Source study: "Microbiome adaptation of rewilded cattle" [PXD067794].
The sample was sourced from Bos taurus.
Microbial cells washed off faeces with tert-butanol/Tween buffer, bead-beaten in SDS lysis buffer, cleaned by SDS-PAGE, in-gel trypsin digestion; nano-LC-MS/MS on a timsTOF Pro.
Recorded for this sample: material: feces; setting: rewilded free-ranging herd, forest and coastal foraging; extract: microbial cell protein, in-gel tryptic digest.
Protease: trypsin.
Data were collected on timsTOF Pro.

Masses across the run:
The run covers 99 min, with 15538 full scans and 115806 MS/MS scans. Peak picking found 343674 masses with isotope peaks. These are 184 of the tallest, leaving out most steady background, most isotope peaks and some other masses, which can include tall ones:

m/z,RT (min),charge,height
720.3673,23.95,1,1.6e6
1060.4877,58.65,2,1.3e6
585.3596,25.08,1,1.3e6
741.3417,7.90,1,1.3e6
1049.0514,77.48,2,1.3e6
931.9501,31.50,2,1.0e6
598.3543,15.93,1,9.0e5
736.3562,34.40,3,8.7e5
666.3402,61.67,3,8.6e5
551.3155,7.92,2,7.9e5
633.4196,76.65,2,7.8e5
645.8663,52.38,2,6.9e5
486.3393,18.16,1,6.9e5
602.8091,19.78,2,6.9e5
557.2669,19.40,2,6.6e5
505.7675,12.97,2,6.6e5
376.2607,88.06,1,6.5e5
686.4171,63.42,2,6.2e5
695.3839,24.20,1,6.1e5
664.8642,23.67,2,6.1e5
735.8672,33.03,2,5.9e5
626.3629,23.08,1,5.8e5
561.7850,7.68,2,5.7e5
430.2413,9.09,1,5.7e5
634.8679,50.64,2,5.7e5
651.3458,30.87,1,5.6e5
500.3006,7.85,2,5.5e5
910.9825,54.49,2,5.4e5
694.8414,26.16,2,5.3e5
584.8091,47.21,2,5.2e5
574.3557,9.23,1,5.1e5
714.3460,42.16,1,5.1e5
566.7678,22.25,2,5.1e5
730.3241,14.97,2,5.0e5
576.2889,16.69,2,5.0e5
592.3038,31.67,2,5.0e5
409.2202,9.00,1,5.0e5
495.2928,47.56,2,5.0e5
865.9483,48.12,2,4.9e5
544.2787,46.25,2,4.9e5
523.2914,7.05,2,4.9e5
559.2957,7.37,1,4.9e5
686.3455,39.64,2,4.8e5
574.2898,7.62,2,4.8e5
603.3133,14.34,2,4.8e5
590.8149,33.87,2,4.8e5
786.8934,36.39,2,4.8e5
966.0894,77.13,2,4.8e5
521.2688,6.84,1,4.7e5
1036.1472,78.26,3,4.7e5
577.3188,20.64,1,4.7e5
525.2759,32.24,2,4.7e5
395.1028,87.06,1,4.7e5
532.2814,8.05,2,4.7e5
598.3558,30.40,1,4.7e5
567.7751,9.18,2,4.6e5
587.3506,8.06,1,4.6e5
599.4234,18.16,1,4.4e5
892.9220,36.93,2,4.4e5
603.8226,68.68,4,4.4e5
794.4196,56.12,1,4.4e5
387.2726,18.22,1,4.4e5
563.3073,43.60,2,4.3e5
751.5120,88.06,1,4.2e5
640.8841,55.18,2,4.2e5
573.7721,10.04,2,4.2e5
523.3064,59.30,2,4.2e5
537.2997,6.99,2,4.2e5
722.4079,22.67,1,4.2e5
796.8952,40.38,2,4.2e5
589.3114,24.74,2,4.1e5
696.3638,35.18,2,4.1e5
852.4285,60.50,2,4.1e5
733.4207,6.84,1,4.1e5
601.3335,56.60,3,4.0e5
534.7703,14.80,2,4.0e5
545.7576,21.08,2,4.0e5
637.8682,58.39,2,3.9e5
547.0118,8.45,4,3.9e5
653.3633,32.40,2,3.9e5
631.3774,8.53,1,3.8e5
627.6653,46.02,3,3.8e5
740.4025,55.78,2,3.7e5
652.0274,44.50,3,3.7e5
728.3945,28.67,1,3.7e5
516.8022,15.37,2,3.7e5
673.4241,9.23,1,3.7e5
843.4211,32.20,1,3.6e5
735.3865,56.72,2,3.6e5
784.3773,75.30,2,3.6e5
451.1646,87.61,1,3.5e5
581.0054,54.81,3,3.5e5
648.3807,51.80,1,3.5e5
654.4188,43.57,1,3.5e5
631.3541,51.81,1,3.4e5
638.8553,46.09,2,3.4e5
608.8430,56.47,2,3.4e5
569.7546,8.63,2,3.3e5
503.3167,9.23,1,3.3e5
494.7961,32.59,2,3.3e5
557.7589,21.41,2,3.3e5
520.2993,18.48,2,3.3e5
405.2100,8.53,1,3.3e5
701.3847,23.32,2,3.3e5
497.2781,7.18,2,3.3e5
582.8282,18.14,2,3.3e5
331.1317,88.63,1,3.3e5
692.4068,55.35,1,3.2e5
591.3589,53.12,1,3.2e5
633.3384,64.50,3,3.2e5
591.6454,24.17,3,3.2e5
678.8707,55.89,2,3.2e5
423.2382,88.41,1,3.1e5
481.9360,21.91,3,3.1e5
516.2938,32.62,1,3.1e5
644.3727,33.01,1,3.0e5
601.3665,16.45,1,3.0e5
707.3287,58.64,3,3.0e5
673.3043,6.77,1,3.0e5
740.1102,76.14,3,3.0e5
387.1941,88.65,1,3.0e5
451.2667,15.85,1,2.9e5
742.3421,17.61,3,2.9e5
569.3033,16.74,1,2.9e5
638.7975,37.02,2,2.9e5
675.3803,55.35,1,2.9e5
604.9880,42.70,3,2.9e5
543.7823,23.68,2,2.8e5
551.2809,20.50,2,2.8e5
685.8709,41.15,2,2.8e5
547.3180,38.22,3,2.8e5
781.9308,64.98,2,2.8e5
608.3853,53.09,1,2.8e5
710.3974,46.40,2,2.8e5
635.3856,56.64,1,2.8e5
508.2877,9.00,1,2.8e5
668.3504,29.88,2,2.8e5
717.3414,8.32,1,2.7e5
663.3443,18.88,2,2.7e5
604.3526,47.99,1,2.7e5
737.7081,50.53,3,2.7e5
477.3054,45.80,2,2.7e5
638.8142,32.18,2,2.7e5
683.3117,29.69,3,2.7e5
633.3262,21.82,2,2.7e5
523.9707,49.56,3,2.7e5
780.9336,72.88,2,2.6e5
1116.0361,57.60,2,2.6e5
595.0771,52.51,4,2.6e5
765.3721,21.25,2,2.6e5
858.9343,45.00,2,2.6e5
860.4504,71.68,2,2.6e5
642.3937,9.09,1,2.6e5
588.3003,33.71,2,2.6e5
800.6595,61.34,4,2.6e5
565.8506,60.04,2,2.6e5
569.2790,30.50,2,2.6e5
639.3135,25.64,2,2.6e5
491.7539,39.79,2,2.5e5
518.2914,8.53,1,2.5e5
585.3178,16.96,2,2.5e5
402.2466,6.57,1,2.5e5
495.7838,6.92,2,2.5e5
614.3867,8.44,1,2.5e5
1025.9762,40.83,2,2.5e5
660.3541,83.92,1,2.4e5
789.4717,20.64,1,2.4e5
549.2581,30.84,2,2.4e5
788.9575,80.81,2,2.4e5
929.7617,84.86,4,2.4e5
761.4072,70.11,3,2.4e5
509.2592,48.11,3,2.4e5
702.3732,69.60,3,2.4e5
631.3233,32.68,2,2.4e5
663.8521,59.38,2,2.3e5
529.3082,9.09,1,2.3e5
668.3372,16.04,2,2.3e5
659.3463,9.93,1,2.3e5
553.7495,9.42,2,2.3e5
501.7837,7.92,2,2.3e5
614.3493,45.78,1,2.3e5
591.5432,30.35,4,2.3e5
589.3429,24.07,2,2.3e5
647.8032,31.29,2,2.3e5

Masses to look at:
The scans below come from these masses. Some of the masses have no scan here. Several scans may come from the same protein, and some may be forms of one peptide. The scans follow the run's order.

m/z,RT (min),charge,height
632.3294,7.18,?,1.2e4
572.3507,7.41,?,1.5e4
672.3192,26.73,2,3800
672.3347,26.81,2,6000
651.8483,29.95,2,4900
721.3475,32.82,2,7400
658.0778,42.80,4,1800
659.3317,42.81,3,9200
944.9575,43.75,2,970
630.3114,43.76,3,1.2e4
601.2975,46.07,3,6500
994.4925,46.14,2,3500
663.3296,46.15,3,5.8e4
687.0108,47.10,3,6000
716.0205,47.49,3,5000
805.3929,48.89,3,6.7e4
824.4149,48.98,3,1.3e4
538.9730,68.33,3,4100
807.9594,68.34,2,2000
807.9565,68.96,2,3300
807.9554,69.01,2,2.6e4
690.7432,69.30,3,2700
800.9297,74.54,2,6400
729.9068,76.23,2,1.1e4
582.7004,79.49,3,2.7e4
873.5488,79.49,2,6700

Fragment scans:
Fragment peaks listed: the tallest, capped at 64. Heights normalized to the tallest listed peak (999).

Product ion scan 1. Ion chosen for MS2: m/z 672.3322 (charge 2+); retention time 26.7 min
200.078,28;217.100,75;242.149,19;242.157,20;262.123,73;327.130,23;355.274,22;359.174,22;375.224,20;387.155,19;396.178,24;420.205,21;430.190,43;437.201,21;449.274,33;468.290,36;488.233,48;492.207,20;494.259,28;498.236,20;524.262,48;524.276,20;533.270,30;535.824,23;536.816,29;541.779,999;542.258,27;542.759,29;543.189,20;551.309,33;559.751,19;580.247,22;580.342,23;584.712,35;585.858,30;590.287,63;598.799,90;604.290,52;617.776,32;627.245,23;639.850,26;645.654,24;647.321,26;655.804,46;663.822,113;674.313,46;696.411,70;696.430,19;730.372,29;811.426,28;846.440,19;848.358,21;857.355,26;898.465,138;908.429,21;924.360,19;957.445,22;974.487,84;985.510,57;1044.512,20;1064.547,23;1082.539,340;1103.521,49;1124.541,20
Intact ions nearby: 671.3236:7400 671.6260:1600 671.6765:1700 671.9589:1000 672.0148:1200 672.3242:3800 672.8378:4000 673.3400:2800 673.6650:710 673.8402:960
Best candidate: FNPSSDVEALHK 99%
From: Annexin A1 (ANXA1, P46193)
Peaks accounted for:
ion	m/z
b2	262.123
b3	359.174
internal-PSSD	387.155
y4	468.290
y10-NH3++	533.270
y10++	541.779
y11-NH3++	590.287
y11++	598.799
parent-NH3++	663.822
y6	696.411
y7	811.426
y8	898.465
y9	985.510
y10-H2O	1064.547
y10	1082.539

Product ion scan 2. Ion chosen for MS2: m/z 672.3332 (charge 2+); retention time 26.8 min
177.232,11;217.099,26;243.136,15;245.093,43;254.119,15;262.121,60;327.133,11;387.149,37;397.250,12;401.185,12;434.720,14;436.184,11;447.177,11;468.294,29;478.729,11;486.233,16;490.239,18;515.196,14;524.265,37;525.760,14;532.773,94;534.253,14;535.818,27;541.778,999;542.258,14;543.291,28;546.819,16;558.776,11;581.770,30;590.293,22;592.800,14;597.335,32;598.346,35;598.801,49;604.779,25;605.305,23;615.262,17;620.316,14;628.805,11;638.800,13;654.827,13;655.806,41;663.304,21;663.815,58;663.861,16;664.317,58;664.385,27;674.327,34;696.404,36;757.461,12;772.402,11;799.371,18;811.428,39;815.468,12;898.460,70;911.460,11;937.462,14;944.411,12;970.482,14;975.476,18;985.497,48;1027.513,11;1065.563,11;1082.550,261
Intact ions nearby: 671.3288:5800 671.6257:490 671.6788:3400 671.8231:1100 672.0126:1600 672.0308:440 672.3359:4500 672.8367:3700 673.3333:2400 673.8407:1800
The same precursor as scan 1 and at about the same time. The peaks in common include scan 1's y4, y6, y7, y8, y9, y10, y10++ and y11++.
Best candidate: FNPSSDVEALHK 99%
From: Annexin A1 (ANXA1, P46193)
Peaks accounted for:
ion	m/z
b2-NH3	245.093
b2	262.121
internal-PSSD	387.149
y4	468.294
y10-H2O++	532.773
y10++	541.778
y11-NH3++	590.293
y5	597.335
y11++	598.801
internal-PSSDVE	615.262
parent-NH3++	663.815
parent-NH3++ M+1	664.317
y6	696.404
y7	811.428
y8	898.460
y9	985.497
y10	1082.550

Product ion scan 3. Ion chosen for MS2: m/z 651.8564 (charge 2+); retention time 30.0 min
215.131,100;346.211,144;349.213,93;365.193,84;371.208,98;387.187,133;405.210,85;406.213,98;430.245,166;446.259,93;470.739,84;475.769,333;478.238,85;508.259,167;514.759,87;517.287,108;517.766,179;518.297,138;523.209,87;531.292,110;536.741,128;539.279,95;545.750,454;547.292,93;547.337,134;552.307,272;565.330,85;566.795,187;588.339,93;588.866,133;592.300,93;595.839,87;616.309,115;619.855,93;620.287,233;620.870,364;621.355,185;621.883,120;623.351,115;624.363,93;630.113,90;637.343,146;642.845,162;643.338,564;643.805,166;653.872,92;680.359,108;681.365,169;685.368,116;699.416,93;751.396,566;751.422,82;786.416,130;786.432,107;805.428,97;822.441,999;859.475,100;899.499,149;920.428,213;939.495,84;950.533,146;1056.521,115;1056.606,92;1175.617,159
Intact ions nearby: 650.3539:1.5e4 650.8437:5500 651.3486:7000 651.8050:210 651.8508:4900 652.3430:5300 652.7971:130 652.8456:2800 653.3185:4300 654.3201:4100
Best candidate: (pyro)-QQIKAAYLQEK 99%
From: Annexin A1 (ANXA1, P46193)
Peaks accounted for:
ion	m/z
y3-NH3	387.187
internal-YLQ	405.210
y8++	475.769
b5	552.307
b6	623.351
parent-H2O++	642.845
parent-NH3++	643.338
y5	680.359
y6	751.396
b7	786.416
y7	822.441
b8	899.499
y8	950.533

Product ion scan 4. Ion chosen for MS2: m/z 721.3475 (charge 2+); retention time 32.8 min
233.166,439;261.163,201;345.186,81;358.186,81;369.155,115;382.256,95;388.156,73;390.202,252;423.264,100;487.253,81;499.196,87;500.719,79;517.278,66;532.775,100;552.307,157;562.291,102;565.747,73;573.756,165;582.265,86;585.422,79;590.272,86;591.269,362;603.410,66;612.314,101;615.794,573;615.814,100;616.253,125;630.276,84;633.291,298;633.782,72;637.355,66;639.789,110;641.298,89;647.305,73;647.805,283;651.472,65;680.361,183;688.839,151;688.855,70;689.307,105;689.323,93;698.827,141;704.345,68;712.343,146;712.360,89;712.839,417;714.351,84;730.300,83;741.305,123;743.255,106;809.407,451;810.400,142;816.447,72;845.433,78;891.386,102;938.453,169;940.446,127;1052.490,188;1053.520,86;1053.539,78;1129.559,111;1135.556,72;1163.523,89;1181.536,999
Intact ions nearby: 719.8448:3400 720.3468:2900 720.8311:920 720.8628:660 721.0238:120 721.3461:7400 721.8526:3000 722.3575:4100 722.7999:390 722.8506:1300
Best candidate: FIENEEQEYIK 99%
From: Annexin A1 (ANXA1, P46193)
Peaks accounted for:
ion	m/z
a2	233.166
b2	261.163
b3	390.202
y3	423.264
y4	552.307
y9-H2O++	582.265
y9++	591.269
b5-NH3	616.253
b5	633.291
y10++	647.805
y5	680.361
parent-H2O++	712.343
parent-NH3++	712.839
y6	809.407
y7	938.453
y8	1052.490
y9-H2O	1163.523
y9	1181.536

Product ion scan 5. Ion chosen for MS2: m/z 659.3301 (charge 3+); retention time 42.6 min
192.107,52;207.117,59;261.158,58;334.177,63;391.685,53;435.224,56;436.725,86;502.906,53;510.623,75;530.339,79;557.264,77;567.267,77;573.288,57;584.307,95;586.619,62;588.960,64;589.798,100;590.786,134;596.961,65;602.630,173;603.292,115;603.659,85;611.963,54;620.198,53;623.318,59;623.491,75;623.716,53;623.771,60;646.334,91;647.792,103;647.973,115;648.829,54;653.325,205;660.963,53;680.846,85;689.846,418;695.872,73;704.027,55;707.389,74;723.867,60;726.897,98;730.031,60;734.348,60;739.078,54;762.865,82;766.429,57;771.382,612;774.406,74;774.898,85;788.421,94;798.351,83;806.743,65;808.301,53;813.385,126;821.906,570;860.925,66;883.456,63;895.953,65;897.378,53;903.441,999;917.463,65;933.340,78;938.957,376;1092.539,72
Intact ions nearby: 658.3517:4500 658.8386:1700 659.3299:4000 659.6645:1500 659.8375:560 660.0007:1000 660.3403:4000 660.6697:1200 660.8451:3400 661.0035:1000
Best candidate: VAYTYSINFEEEKNIR 99%
From: Transmembrane 9 superfamily member (TM9SF2, A0AAA9SD81)
Peaks accounted for:
ion	m/z
b3	334.177
b4	435.224
y4	530.339
y9++	589.798
y14+++	602.630
y10++	646.334
parent-H2O+++	653.325
y11-H2O++	680.846
y11++	689.846
y12-NH3++	762.865
y12++	771.382
y6	788.421
y13-NH3++	813.385
y13++	821.906
y14++	903.441
y7	917.463
y15++	938.957

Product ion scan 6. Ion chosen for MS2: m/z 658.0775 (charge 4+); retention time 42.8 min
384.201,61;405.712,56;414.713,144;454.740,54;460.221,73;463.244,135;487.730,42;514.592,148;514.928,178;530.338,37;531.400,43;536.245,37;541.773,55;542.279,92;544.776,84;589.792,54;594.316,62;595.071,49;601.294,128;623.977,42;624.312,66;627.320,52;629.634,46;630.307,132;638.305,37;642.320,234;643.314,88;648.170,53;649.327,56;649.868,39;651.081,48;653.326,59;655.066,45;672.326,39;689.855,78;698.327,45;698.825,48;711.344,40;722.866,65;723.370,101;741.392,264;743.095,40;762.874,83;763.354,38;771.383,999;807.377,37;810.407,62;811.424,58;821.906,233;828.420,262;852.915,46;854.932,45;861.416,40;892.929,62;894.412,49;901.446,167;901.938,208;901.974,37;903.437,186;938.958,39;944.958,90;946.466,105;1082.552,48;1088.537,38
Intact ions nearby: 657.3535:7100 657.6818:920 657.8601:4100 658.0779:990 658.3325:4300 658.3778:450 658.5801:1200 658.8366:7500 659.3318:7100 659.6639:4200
Compared with scan 2, this peptide measures about 1285.63 Da heavier. Shared peaks include that scan's y7, y10 and y10++.
Best candidate: SKGGPGSAVSPYPTFNPSSDVEALHK 90%
From: Annexin A1 (ANXA1, P46193)
Peaks accounted for:
ion	m/z
b10-H2O++	405.712
b10++	414.713
internal-PTFN	460.221
b11++	463.244
y14+++	514.592
y14+++ M+1	514.928
y10++	541.773
b12++	544.776
y11-H2O++	589.792
y16+++	601.294
b8-H2O	624.312
y17+++	630.307
b8	642.320
y12++	672.326
y13++	722.866
b9-H2O	723.370
b9	741.392
y14-NH3++	762.874
y14++	771.383
b10-H2O	810.407
y7	811.424
b10	828.420
y15++	852.915
y16-NH3++	892.929
y16++	901.446
y17++	944.958
y10	1082.552
b12	1088.537

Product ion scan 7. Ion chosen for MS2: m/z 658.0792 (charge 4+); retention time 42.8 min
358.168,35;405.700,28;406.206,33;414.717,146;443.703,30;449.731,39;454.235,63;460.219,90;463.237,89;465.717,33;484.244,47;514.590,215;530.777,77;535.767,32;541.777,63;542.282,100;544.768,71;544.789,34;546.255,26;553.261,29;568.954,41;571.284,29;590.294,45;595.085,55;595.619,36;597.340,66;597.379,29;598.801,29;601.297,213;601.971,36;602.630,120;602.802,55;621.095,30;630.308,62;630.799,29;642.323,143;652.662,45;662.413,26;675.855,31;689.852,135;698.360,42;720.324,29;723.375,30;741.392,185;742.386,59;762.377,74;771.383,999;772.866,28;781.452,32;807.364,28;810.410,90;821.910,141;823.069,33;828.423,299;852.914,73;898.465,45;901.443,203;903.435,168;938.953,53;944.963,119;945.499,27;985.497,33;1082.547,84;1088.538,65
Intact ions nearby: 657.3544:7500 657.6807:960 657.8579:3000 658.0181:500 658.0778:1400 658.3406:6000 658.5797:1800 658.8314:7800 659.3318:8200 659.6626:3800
Same precursor as scan 6 and at about the same time. The peaks in common include scan 6's y10++, y14++, y14+++, y15++, y16++, y16+++, y17++ and y17+++.
Best candidate: SKGGPGSAVSPYPTFNPSSDVEALHK 90%
From: Annexin A1 (ANXA1, P46193)
Peaks accounted for:
ion	m/z
b10-NH3++	406.206
b10++	414.717
y8++	449.731
b11-H2O++	454.235
internal-PTFN	460.219
b11++	463.237
y14+++	514.590
b12-H2O++	535.767
y10++	541.777
b12++	544.768
y15+++	568.954
b7	571.284
y11-NH3++	590.294
y5	597.340
y11++	598.801
y16+++	601.297
y17+++	630.308
b8	642.323
b9-H2O	723.375
b9	741.392
y14-H2O++	762.377
y14++	771.383
b10-H2O	810.410
b10	828.423
y15++	852.914
y8	898.465
y16++	901.443
y17++	944.963
y9	985.497
y10	1082.547
b12	1088.538

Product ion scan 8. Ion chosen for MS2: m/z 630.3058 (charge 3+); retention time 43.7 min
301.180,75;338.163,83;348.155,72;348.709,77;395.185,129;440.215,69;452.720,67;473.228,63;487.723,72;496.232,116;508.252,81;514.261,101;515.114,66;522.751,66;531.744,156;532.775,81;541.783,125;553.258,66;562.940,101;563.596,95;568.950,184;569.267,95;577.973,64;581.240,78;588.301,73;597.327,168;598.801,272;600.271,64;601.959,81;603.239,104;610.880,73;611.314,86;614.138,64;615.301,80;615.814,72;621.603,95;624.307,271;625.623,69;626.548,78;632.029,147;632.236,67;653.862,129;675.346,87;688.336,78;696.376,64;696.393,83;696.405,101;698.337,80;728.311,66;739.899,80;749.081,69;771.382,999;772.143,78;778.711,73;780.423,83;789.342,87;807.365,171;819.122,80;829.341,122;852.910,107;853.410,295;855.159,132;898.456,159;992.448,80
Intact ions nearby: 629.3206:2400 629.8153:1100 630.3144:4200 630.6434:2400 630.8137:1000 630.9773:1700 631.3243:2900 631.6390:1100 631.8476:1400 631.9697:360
Against scan 2, this peptide measures about 545.24 Da heavier. Shared peaks include scan 2's y5, y6, y8, y10++ and y11++. Shifted by that mass: scan 2's b2 to 807.365 (b7 here).
Best candidate: SPYPTFNPSSDVEALHK 85%
From: Annexin A1 (ANXA1, P46193)
Peaks accounted for:
ion	m/z
b3	348.155
y6++	348.709
y10-H2O++	532.775
y10++	541.783
y5	597.327
y11++	598.801
parent-H2O+++	624.307
y6	696.405
y14++	771.382
b7-H2O	789.342
b7	807.365
y15++	852.910
y8	898.456

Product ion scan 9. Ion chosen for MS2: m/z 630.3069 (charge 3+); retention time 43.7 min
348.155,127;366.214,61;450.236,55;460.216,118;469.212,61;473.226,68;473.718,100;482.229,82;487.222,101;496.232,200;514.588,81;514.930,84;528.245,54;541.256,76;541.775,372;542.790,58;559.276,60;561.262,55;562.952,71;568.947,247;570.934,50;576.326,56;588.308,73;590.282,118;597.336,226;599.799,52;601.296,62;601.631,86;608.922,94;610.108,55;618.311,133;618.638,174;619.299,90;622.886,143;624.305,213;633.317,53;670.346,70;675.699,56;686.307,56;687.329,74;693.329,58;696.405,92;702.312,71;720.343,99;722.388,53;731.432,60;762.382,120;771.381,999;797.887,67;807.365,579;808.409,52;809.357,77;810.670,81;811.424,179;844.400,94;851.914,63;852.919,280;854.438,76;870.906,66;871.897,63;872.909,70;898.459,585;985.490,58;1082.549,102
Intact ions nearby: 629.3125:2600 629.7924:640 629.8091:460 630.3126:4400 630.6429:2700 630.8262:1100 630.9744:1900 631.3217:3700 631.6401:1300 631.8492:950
Same precursor as scan 8 and at about the same time. Shared peaks include scan 8's b3, b7, y5, y6, y8, y10++, y14++ and y15++.
Best candidate: SPYPTFNPSSDVEALHK 99%
From: Annexin A1 (ANXA1, P46193)
Peaks accounted for:
ion	m/z
b3	348.155
internal-PTFN	460.216
y14+++	514.588
b5-H2O	528.245
y10++	541.775
y15+++	568.947
y11-NH3++	590.282
y5	597.336
y16+++	601.296
y16+++ M+1	601.631
parent-H2O+++	624.305
b6	693.329
y6	696.405
y14-H2O++	762.382
y14++	771.381
b7	807.365
y7	811.424
y15-NH3++	844.400
y15++	852.919
b16++	871.897
y8	898.459
y9	985.490
y10	1082.549

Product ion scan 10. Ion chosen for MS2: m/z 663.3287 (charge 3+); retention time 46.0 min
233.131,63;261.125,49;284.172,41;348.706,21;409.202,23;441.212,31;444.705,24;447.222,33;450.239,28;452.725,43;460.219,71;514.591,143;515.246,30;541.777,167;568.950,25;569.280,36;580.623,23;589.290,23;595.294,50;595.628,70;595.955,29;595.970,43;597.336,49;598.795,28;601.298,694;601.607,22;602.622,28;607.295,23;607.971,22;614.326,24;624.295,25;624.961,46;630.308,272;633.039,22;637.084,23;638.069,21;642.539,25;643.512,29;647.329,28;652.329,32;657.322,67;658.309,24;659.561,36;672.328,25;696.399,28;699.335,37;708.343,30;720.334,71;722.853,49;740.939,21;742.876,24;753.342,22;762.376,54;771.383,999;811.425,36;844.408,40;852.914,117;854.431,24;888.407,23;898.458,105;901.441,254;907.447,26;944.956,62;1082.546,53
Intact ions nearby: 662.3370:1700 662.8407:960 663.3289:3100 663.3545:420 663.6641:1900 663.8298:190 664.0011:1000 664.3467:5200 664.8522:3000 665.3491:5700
Against scan 9, the neutral mass is about 99.07 Da heavier. The peaks in common include that scan's y6, y7, y8, y10, y10++, y14++, y15++ and y16+++. Shifted by that mass: scan 9's b3 to 447.222 (b4 here).
Best candidate: VSPYPTFNPSSDVEALHK 99%
From: Annexin A1 (ANXA1, P46193)
Peaks accounted for:
ion	m/z
internal-PY	261.125
y2	284.172
y6++	348.706
b4	447.222
internal-PTFN	460.219
y10++	541.777
y5	597.336
y11++	598.795
y16+++	601.298
y17+++	630.308
parent-H2O+++	657.322
y12++	672.328
y6	696.399
internal-PYPTFN	720.334
y13++	722.853
y14-H2O++	762.376
y14++	771.383
y7	811.425
y15-NH3++	844.408
y15++	852.914
y8	898.458
y16++	901.441
y17++	944.956
y10	1082.546

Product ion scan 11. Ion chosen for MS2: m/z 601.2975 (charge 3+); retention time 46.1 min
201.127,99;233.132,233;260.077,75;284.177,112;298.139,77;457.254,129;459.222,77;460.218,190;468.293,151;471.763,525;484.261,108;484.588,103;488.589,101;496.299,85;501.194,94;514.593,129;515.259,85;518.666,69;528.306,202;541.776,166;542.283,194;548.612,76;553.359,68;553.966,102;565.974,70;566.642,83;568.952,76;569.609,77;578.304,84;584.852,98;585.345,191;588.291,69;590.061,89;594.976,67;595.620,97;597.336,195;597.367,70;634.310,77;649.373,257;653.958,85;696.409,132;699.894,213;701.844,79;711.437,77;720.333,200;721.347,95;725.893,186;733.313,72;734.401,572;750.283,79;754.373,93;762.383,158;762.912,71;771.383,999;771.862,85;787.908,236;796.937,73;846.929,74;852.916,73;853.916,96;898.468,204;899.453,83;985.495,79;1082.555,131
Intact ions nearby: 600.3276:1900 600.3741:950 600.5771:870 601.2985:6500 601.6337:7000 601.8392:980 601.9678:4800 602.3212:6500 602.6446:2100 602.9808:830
Compared with scan 8, the neutral mass is about 87.02 Da lighter. Shared peaks include that scan's y5, y6, y8, y10++, y14++ and y15++. Moved by the same mass: that scan's b7 to 720.333 (b6 here).
Best candidate: PYPTFNPSSDVEALHK 99%
From: Annexin A1 (ANXA1, P46193)
Peaks accounted for:
ion	m/z
a2	233.132
y2	284.177
b4	459.222
internal-PTFN	460.218
y4	468.293
y14+++	514.593
y10++	541.776
b5-H2O	588.291
parent-NH3+++	595.620
y5	597.336
y6	696.409
b6	720.333
y14-H2O++	762.383
y14++	771.383
y15++	852.916
y8	898.468
y9	985.495
y10	1082.555

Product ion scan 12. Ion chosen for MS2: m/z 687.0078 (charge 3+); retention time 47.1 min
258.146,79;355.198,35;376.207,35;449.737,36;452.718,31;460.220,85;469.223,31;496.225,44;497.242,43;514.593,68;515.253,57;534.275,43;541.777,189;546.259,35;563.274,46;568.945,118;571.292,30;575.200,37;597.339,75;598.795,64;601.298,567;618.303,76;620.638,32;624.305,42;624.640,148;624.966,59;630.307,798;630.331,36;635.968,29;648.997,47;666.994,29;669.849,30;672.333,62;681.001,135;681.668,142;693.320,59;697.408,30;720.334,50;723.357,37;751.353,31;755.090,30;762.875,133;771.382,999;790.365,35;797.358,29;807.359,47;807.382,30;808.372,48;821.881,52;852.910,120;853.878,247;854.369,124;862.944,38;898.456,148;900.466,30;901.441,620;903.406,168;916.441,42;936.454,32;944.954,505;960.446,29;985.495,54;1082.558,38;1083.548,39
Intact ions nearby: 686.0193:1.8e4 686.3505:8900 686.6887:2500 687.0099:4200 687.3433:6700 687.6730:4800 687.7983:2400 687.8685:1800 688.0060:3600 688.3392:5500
Against scan 10, the neutral mass is about 71.04 Da heavier. Shared peaks include that scan's y11++, y12++, y14++, y15++, y16++, y16+++, y17++ and y17+++.
Best candidate: AVSPYPTFNPSSDVEALHK 99%
From: Annexin A1 (ANXA1, P46193)
Peaks accounted for:
ion	m/z
b3	258.146
b4	355.198
y8++	449.737
internal-PTFN	460.220
y10++	541.777
y5	597.339
y11++	598.795
y16+++	601.298
y17+++	630.307
y12++	672.333
parent-H2O+++	681.001
internal-PYPTFN	720.334
y14-NH3++	762.875
y14++	771.382
y15++	852.910
y8	898.456
y16++	901.441
y17-NH3++	936.454
y17++	944.954
b9-NH3	960.446
y9	985.495
y10	1082.558

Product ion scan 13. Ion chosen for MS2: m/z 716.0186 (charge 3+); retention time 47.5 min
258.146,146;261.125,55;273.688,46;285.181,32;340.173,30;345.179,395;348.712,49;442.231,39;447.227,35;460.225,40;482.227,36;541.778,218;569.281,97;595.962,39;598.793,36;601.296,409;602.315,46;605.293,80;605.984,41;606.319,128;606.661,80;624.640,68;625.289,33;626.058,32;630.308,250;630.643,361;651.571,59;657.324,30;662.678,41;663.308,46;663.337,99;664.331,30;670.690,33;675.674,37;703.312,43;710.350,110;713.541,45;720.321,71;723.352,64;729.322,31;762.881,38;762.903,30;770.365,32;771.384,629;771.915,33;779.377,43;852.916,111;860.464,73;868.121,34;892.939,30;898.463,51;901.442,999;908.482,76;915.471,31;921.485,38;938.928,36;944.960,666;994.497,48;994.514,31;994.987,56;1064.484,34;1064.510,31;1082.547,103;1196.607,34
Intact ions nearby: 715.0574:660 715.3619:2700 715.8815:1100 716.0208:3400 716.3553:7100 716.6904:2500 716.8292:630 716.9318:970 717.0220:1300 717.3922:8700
Compared with scan 12, this peptide measures about 87.03 Da heavier. Recurring here: that scan's y10, y10++, y11++, y14++, y15++, y16++, y17++ and y17+++. Moved by the same mass: scan 12's b3 to 345.179 (b4 here), b4 to 442.231 (b5 here).
Best candidate: SAVSPYPTFNPSSDVEALHK 90%
From: Annexin A1 (ANXA1, P46193)
Peaks accounted for:
ion	m/z
b3	258.146
internal-PY	261.125
b4	345.179
y6++	348.712
b5	442.231
internal-VSPY	447.227
y10++	541.778
y11++	598.793
b6	605.293
y17+++	630.308
y17+++ M+1	630.643
y12-H2O++	663.337
parent-NH3+++	710.350
y14-NH3++	762.881
y14++	771.384
y15++	852.916
y16-NH3++	892.939
y8	898.463
y16++	901.442
y17++	944.960
y18++	994.497
b10	1064.510
y10	1082.547
y11	1196.607

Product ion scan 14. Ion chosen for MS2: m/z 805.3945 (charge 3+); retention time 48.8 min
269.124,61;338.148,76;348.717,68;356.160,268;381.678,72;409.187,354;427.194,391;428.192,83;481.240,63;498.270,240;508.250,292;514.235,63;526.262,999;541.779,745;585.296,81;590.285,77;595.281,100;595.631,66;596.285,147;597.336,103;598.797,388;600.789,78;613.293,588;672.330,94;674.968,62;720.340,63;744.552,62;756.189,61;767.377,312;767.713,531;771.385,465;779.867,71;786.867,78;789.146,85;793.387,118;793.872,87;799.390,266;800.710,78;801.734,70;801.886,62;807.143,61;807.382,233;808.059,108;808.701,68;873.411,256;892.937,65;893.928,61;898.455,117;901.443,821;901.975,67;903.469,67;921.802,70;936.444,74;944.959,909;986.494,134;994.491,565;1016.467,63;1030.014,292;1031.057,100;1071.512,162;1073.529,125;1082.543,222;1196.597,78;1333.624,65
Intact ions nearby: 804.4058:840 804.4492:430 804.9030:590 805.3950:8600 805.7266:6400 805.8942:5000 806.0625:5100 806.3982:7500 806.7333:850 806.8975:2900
Against scan 6, this peptide measures about 215.12 Da lighter. Shared peaks include that scan's y10, y10++, y12++, y14++, y16++ and y17++. Moved by the same mass: scan 6's b8 to 427.194 (b6 here), b9 to 526.262 (b7 here), b10 to 613.293 (b8 here), b12 to 873.411 (b10 here).
Best candidate: GGPGSAVSPYPTFNPSSDVEALHK 90%
From: Annexin A1 (ANXA1, P46193)
Peaks accounted for:
ion	m/z
b4	269.124
b5-H2O	338.148
b5	356.160
b6-H2O	409.187
b6	427.194
a7	498.270
b7-H2O	508.250
b7	526.262
y10++	541.779
a8	585.296
y11-NH3++	590.285
b8-H2O	595.281
y5	597.336
y11++	598.797
b8	613.293
y12++	672.330
internal-PYPTFN	720.340
y22+++	767.377
y22+++ M+1	767.713
y14++	771.385
parent-H2O+++	799.390
b10	873.411
y16-NH3++	892.937
y8	898.455
y16++	901.443
y17-NH3++	936.444
y17++	944.959
y18++	994.491
y19++	1030.014
b12	1071.512
y20++	1073.529
y10	1082.543
y11	1196.597

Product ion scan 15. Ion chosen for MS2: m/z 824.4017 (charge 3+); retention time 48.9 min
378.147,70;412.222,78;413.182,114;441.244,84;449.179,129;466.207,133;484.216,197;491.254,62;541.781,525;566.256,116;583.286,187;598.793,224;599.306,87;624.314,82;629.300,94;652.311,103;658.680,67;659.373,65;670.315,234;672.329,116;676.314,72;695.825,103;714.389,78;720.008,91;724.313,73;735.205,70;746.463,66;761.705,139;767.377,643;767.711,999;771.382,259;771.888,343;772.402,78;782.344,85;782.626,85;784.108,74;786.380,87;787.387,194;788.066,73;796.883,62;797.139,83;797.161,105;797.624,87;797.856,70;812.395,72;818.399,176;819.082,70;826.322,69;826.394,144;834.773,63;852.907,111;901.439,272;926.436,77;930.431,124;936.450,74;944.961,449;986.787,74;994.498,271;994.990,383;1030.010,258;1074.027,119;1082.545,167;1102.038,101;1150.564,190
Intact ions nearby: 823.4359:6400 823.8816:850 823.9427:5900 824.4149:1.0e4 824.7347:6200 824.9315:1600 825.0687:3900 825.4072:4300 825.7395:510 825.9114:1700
Best candidate: (cam)-GGPGSAVSPYPTFNPSSDVEALHK 30%
From: Annexin A1 (ANXA1, P46193), if the peptide is right
Peaks accounted for:
ion	m/z
internal-PGSAV	412.222
b5	413.182
b6-H2O	466.207
b6	484.216
y10++	541.781
b7	583.286
y11++	598.793
b8-H2O	652.311
b8	670.315
y12++	672.329
b9	767.377
y14++	771.382
y14++ M+1	771.888
parent-H2O+++	818.399
y15++	852.907
y16++	901.439
b10	930.431
y17-NH3++	936.450
y17++	944.961
y18++	994.498
y19++	1030.010
y10	1082.545
y21++	1102.038
y22++	1150.564

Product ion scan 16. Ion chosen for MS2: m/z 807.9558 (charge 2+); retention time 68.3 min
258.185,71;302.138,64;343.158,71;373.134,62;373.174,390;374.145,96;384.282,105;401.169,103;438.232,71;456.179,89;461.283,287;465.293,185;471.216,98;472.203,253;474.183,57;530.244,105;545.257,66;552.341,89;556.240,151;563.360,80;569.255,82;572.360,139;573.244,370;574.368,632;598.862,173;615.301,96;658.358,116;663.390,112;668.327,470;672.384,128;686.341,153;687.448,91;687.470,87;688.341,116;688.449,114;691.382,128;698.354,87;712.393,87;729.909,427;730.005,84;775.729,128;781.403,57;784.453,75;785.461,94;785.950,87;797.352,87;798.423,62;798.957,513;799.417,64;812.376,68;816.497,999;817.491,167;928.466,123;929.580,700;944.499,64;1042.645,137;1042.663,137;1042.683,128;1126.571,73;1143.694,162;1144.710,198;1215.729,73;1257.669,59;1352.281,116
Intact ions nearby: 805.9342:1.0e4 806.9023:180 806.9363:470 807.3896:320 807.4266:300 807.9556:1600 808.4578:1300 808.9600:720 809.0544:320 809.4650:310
Best candidate: GVDEATIIEILTK(cam)R 70%
From: Annexin A1 (ANXA1, P46193), if the peptide is right
Peaks accounted for:
ion	m/z
a4	373.174
b4	401.169
y3	461.283
y7++	465.293
b5	472.203
a6	545.257
y9-H2O++	563.360
y9++	572.360
b6	573.244
y4	574.368
y10-H2O++	598.862
y11-H2O++	663.390
b7-H2O	668.327
b7	686.341
y5	687.448
b13-NH3++	712.393
y12++	729.909
b8-H2O	781.403
parent-H2O++	798.957
b8	799.417
y6	816.497
b9	928.466
y7	929.580
y8	1042.663
y9	1143.694

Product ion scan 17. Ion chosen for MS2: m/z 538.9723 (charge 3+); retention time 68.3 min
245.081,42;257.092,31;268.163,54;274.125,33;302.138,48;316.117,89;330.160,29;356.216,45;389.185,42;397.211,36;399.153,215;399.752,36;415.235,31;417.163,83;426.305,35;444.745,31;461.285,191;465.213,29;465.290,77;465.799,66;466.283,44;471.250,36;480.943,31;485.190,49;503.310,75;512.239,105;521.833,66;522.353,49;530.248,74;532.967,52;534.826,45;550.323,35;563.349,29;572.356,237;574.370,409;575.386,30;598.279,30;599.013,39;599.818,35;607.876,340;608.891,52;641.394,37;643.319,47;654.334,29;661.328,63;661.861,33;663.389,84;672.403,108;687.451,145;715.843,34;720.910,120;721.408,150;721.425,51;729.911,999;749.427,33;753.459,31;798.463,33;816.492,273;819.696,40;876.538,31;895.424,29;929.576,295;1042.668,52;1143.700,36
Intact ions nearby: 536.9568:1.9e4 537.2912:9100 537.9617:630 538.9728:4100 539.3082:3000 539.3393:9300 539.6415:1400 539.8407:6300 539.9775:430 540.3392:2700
Best candidate: GVDEATIIEILTK(cam)R 70%
From: Annexin A1 (ANXA1, P46193), if the peptide is right
Peaks accounted for:
ion	m/z
internal-IIE	356.216
y6-H2O++	399.752
internal-DEAT	417.163
y3	461.285
y7++	465.290
y8++	521.833
parent-H2O+++	532.967
y9-H2O++	563.349
y9++	572.356
y4	574.370
y10++	607.876
y11-H2O++	663.389
y11++	672.403
y5	687.451
b13++	720.910
y12-NH3++	721.408
y12++	729.911
y6	816.492
y7	929.576
y8	1042.668
y9	1143.700

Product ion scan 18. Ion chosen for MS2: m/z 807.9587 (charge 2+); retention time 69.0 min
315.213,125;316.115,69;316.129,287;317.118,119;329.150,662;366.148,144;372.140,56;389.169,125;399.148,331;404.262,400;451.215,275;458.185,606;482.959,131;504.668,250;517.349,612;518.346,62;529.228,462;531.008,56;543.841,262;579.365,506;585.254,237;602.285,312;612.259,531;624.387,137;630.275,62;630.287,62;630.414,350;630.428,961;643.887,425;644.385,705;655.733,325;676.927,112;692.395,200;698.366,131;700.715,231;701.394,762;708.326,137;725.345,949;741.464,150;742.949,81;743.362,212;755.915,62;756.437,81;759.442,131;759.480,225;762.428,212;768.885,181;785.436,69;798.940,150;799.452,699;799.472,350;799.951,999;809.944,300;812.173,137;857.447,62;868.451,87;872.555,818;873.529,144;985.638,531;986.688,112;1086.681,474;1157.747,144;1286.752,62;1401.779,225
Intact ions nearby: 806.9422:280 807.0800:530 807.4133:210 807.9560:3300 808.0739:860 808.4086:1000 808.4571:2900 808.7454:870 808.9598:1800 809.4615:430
Best candidate: (cam)-GVDEATIIEILTKR 75%
From: Annexin A1 (ANXA1, P46193), if the peptide is right
Peaks accounted for:
ion	m/z
internal-DEA	316.115
b3	329.150
y3	404.262
b4	458.185
y4	517.349
b5	529.228
y9++	543.841
y10++	579.365
b6-H2O	612.259
b6	630.275
y5	630.428
y11++	643.887
y12-H2O++	692.395
y12++	701.394
b7-H2O	725.345
y6-H2O	741.464
b7	743.362
y6	759.480
parent-H2O++	798.940
parent-NH3++	799.452
parent-NH3++ M+1	799.951
y7	872.555
y8	985.638
y9	1086.681
y10	1157.747
y11	1286.752
y12	1401.779

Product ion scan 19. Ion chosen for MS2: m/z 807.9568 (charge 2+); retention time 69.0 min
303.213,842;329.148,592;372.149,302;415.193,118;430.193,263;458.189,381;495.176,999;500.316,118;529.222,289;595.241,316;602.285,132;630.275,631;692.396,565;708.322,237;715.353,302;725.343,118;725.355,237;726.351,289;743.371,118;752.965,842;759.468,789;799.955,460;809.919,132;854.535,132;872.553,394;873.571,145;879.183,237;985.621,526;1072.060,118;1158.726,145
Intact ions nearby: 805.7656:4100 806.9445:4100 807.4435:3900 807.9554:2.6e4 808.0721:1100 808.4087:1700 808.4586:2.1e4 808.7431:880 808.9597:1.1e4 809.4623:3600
Best candidate: (cam)-GVDEATIIEILTKR 75%
From: Annexin A1 (ANXA1, P46193), if the peptide is right
Peaks accounted for:
ion	m/z
y2	303.213
b3	329.148
a4	430.193
b4	458.189
y4-NH3	500.316
b5	529.222
b6	630.275
y12-H2O++	692.396
b7-H2O	725.343
b7	743.371
y6	759.468
y7-H2O	854.535
y7	872.553
y8	985.621

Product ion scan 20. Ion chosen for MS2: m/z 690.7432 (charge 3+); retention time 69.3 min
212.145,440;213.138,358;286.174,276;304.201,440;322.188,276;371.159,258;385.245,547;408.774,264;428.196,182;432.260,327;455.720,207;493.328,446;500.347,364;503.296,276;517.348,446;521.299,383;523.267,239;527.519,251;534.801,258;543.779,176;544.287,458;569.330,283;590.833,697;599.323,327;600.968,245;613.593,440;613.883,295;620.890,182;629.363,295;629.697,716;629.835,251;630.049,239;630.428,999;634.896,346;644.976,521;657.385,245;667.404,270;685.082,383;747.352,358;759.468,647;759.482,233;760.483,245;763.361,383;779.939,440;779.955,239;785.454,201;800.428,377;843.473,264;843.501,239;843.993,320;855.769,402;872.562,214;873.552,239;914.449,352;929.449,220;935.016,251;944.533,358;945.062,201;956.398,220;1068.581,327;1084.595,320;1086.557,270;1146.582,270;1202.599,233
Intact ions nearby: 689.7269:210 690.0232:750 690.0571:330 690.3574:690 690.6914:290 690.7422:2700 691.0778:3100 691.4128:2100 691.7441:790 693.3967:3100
Best candidate: AITVKGVDEATIIEILTKR 90%
From: Annexin A1 (ANXA1, P46193)
Peaks accounted for:
ion	m/z
b3	286.174
b4	385.245
y8++	493.328
y4	517.348
b12-H2O++	590.833
y5	630.428
y6	759.468
y15++	843.501
y7	872.562

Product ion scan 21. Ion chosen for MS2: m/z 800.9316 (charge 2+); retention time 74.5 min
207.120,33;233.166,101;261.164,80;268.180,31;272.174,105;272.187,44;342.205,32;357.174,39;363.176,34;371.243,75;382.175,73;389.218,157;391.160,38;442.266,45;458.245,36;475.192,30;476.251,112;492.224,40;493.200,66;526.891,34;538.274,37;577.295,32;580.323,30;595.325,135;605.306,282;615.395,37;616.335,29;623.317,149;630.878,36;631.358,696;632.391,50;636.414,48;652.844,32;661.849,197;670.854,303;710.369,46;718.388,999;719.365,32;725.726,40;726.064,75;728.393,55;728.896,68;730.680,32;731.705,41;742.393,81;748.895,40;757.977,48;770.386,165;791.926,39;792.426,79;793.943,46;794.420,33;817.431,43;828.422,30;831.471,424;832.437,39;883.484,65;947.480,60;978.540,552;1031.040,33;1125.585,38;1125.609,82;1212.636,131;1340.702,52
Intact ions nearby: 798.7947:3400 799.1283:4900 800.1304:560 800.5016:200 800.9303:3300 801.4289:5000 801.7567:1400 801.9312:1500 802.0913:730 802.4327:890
Best candidate: FLQSFFISPYVPR 99%
From: 11-beta-hydroxysteroid dehydrogenase type 2 (HSD11B2, O77667)
Peaks accounted for:
ion	m/z
a2	233.166
b2	261.164
y2	272.174
y3	371.243
internal-SFF	382.175
b3	389.218
b4-H2O	458.245
b4	476.251
a5	595.325
b5-H2O	605.306
b5	623.317
y5	631.358
y11-H2O++	661.849
y11++	670.854
y6	718.388
a6	742.393
b6	770.386
parent-H2O++	791.926
parent-NH3++	792.426
y7	831.471
y8	978.540
y9	1125.609
y10	1212.636
y11	1340.702

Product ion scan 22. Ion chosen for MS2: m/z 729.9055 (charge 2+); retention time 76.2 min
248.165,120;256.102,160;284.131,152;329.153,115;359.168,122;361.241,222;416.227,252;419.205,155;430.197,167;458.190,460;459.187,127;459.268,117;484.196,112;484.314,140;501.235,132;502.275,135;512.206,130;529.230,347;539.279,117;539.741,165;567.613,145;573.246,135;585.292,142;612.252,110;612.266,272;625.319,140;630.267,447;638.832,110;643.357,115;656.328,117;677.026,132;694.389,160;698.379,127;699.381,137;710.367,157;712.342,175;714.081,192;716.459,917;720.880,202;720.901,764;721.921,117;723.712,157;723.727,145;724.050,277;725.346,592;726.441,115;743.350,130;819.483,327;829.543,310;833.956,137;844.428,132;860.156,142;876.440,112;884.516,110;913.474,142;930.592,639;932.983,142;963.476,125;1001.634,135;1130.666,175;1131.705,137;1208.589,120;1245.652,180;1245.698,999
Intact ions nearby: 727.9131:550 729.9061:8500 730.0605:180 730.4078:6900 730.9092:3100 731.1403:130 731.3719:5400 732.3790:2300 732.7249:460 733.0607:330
Best candidate: (cam)-GVDEATIIEILTK 75%
From: Annexin A1 (ANXA1, P46193), if the peptide is right
Peaks accounted for:
ion	m/z
y2	248.165
y3	361.241
a4	430.197
b4	458.190
a5	501.235
b5	529.230
b6-H2O	612.266
b6	630.267
y6	716.459
parent-H2O++	720.901
b7-H2O	725.346
b7	743.350
y7	829.543
y8	930.592
y9	1001.634
y10	1130.666
y11	1245.698

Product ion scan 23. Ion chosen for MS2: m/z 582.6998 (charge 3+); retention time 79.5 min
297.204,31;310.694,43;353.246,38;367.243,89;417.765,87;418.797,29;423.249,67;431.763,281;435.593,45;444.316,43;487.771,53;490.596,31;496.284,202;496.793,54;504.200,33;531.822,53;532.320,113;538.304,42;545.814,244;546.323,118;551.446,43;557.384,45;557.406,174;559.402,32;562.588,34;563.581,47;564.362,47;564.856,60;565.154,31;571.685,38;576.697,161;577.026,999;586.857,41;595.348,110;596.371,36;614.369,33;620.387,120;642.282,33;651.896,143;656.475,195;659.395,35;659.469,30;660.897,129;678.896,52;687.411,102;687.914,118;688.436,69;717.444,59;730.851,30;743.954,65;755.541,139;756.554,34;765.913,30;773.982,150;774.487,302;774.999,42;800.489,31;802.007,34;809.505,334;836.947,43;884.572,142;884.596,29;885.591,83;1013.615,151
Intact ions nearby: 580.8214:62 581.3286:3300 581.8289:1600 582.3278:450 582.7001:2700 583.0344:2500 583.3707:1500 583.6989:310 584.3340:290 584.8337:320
Best candidate: KALLGHLEEVVLALLK 99%
From: Annexin A1 (ANXA1, P46193)
Peaks accounted for:
ion	m/z
b6++	310.694
b7++	367.243
b8-NH3++	423.249
b8++	431.763
y4	444.316
b9-NH3++	487.771
b9++	496.284
b10++	545.814
y5	557.406
parent-H2O+++	576.697
parent-NH3+++	577.026
b11++	595.348
b6	620.387
b12++	651.896
y6	656.475
y12++	660.897
b13-NH3++	678.896
b13++	687.411
b13++ M+1	687.914
y13++	717.444
b14++	743.954
y7	755.541
y14++	773.982
b15++	800.489
y15++	809.505
y8	884.572
y9	1013.615

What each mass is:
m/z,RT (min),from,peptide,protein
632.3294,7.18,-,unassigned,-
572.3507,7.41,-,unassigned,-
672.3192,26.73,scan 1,FNPSSDVEALHK,ANXA1
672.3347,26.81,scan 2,FNPSSDVEALHK,ANXA1
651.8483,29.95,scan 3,(pyro)-QQIKAAYLQEK,ANXA1
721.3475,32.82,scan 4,FIENEEQEYIK,ANXA1
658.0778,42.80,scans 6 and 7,SKGGPGSAVSPYPTFNPSSDVEALHK,ANXA1
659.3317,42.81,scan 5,VAYTYSINFEEEKNIR,TM9SF2
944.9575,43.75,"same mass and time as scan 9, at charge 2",SPYPTFNPSSDVEALHK,ANXA1
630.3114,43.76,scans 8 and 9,SPYPTFNPSSDVEALHK,ANXA1
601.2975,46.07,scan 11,PYPTFNPSSDVEALHK,ANXA1
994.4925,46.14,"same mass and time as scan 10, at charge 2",VSPYPTFNPSSDVEALHK,ANXA1
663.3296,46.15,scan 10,VSPYPTFNPSSDVEALHK,ANXA1
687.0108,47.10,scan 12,AVSPYPTFNPSSDVEALHK,ANXA1
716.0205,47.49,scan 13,SAVSPYPTFNPSSDVEALHK,ANXA1
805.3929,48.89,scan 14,GGPGSAVSPYPTFNPSSDVEALHK,ANXA1
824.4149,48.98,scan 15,(cam)-GGPGSAVSPYPTFNPSSDVEALHK (only a guess),"ANXA1, if the peptide is right"
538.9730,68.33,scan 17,GVDEATIIEILTK(cam)R (uncertain),"ANXA1, if the peptide is right"
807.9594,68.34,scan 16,GVDEATIIEILTK(cam)R (uncertain),"ANXA1, if the peptide is right"
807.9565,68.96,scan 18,(cam)-GVDEATIIEILTKR (uncertain),"ANXA1, if the peptide is right"
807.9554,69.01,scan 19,(cam)-GVDEATIIEILTKR (uncertain),"ANXA1, if the peptide is right"
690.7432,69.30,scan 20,AITVKGVDEATIIEILTKR,ANXA1
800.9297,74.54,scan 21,FLQSFFISPYVPR,HSD11B2
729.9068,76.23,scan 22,(cam)-GVDEATIIEILTK (uncertain),"ANXA1, if the peptide is right"
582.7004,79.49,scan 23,KALLGHLEEVVLALLK,ANXA1
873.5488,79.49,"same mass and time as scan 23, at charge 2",KALLGHLEEVVLALLK,ANXA1

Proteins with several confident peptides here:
- Scans 1, 2, 3, 4, 6, 7, 8, 9, 10, 11, 12, 13, 14, 20 and 23: 12 peptides of Annexin A1 (ANXA1, P46193). These scans cover residues 13-23, 28-72, 78-88 and 98-113 of its 346 residues. Scans 15, 16, 17, 18, 19 and 22 may belong here too.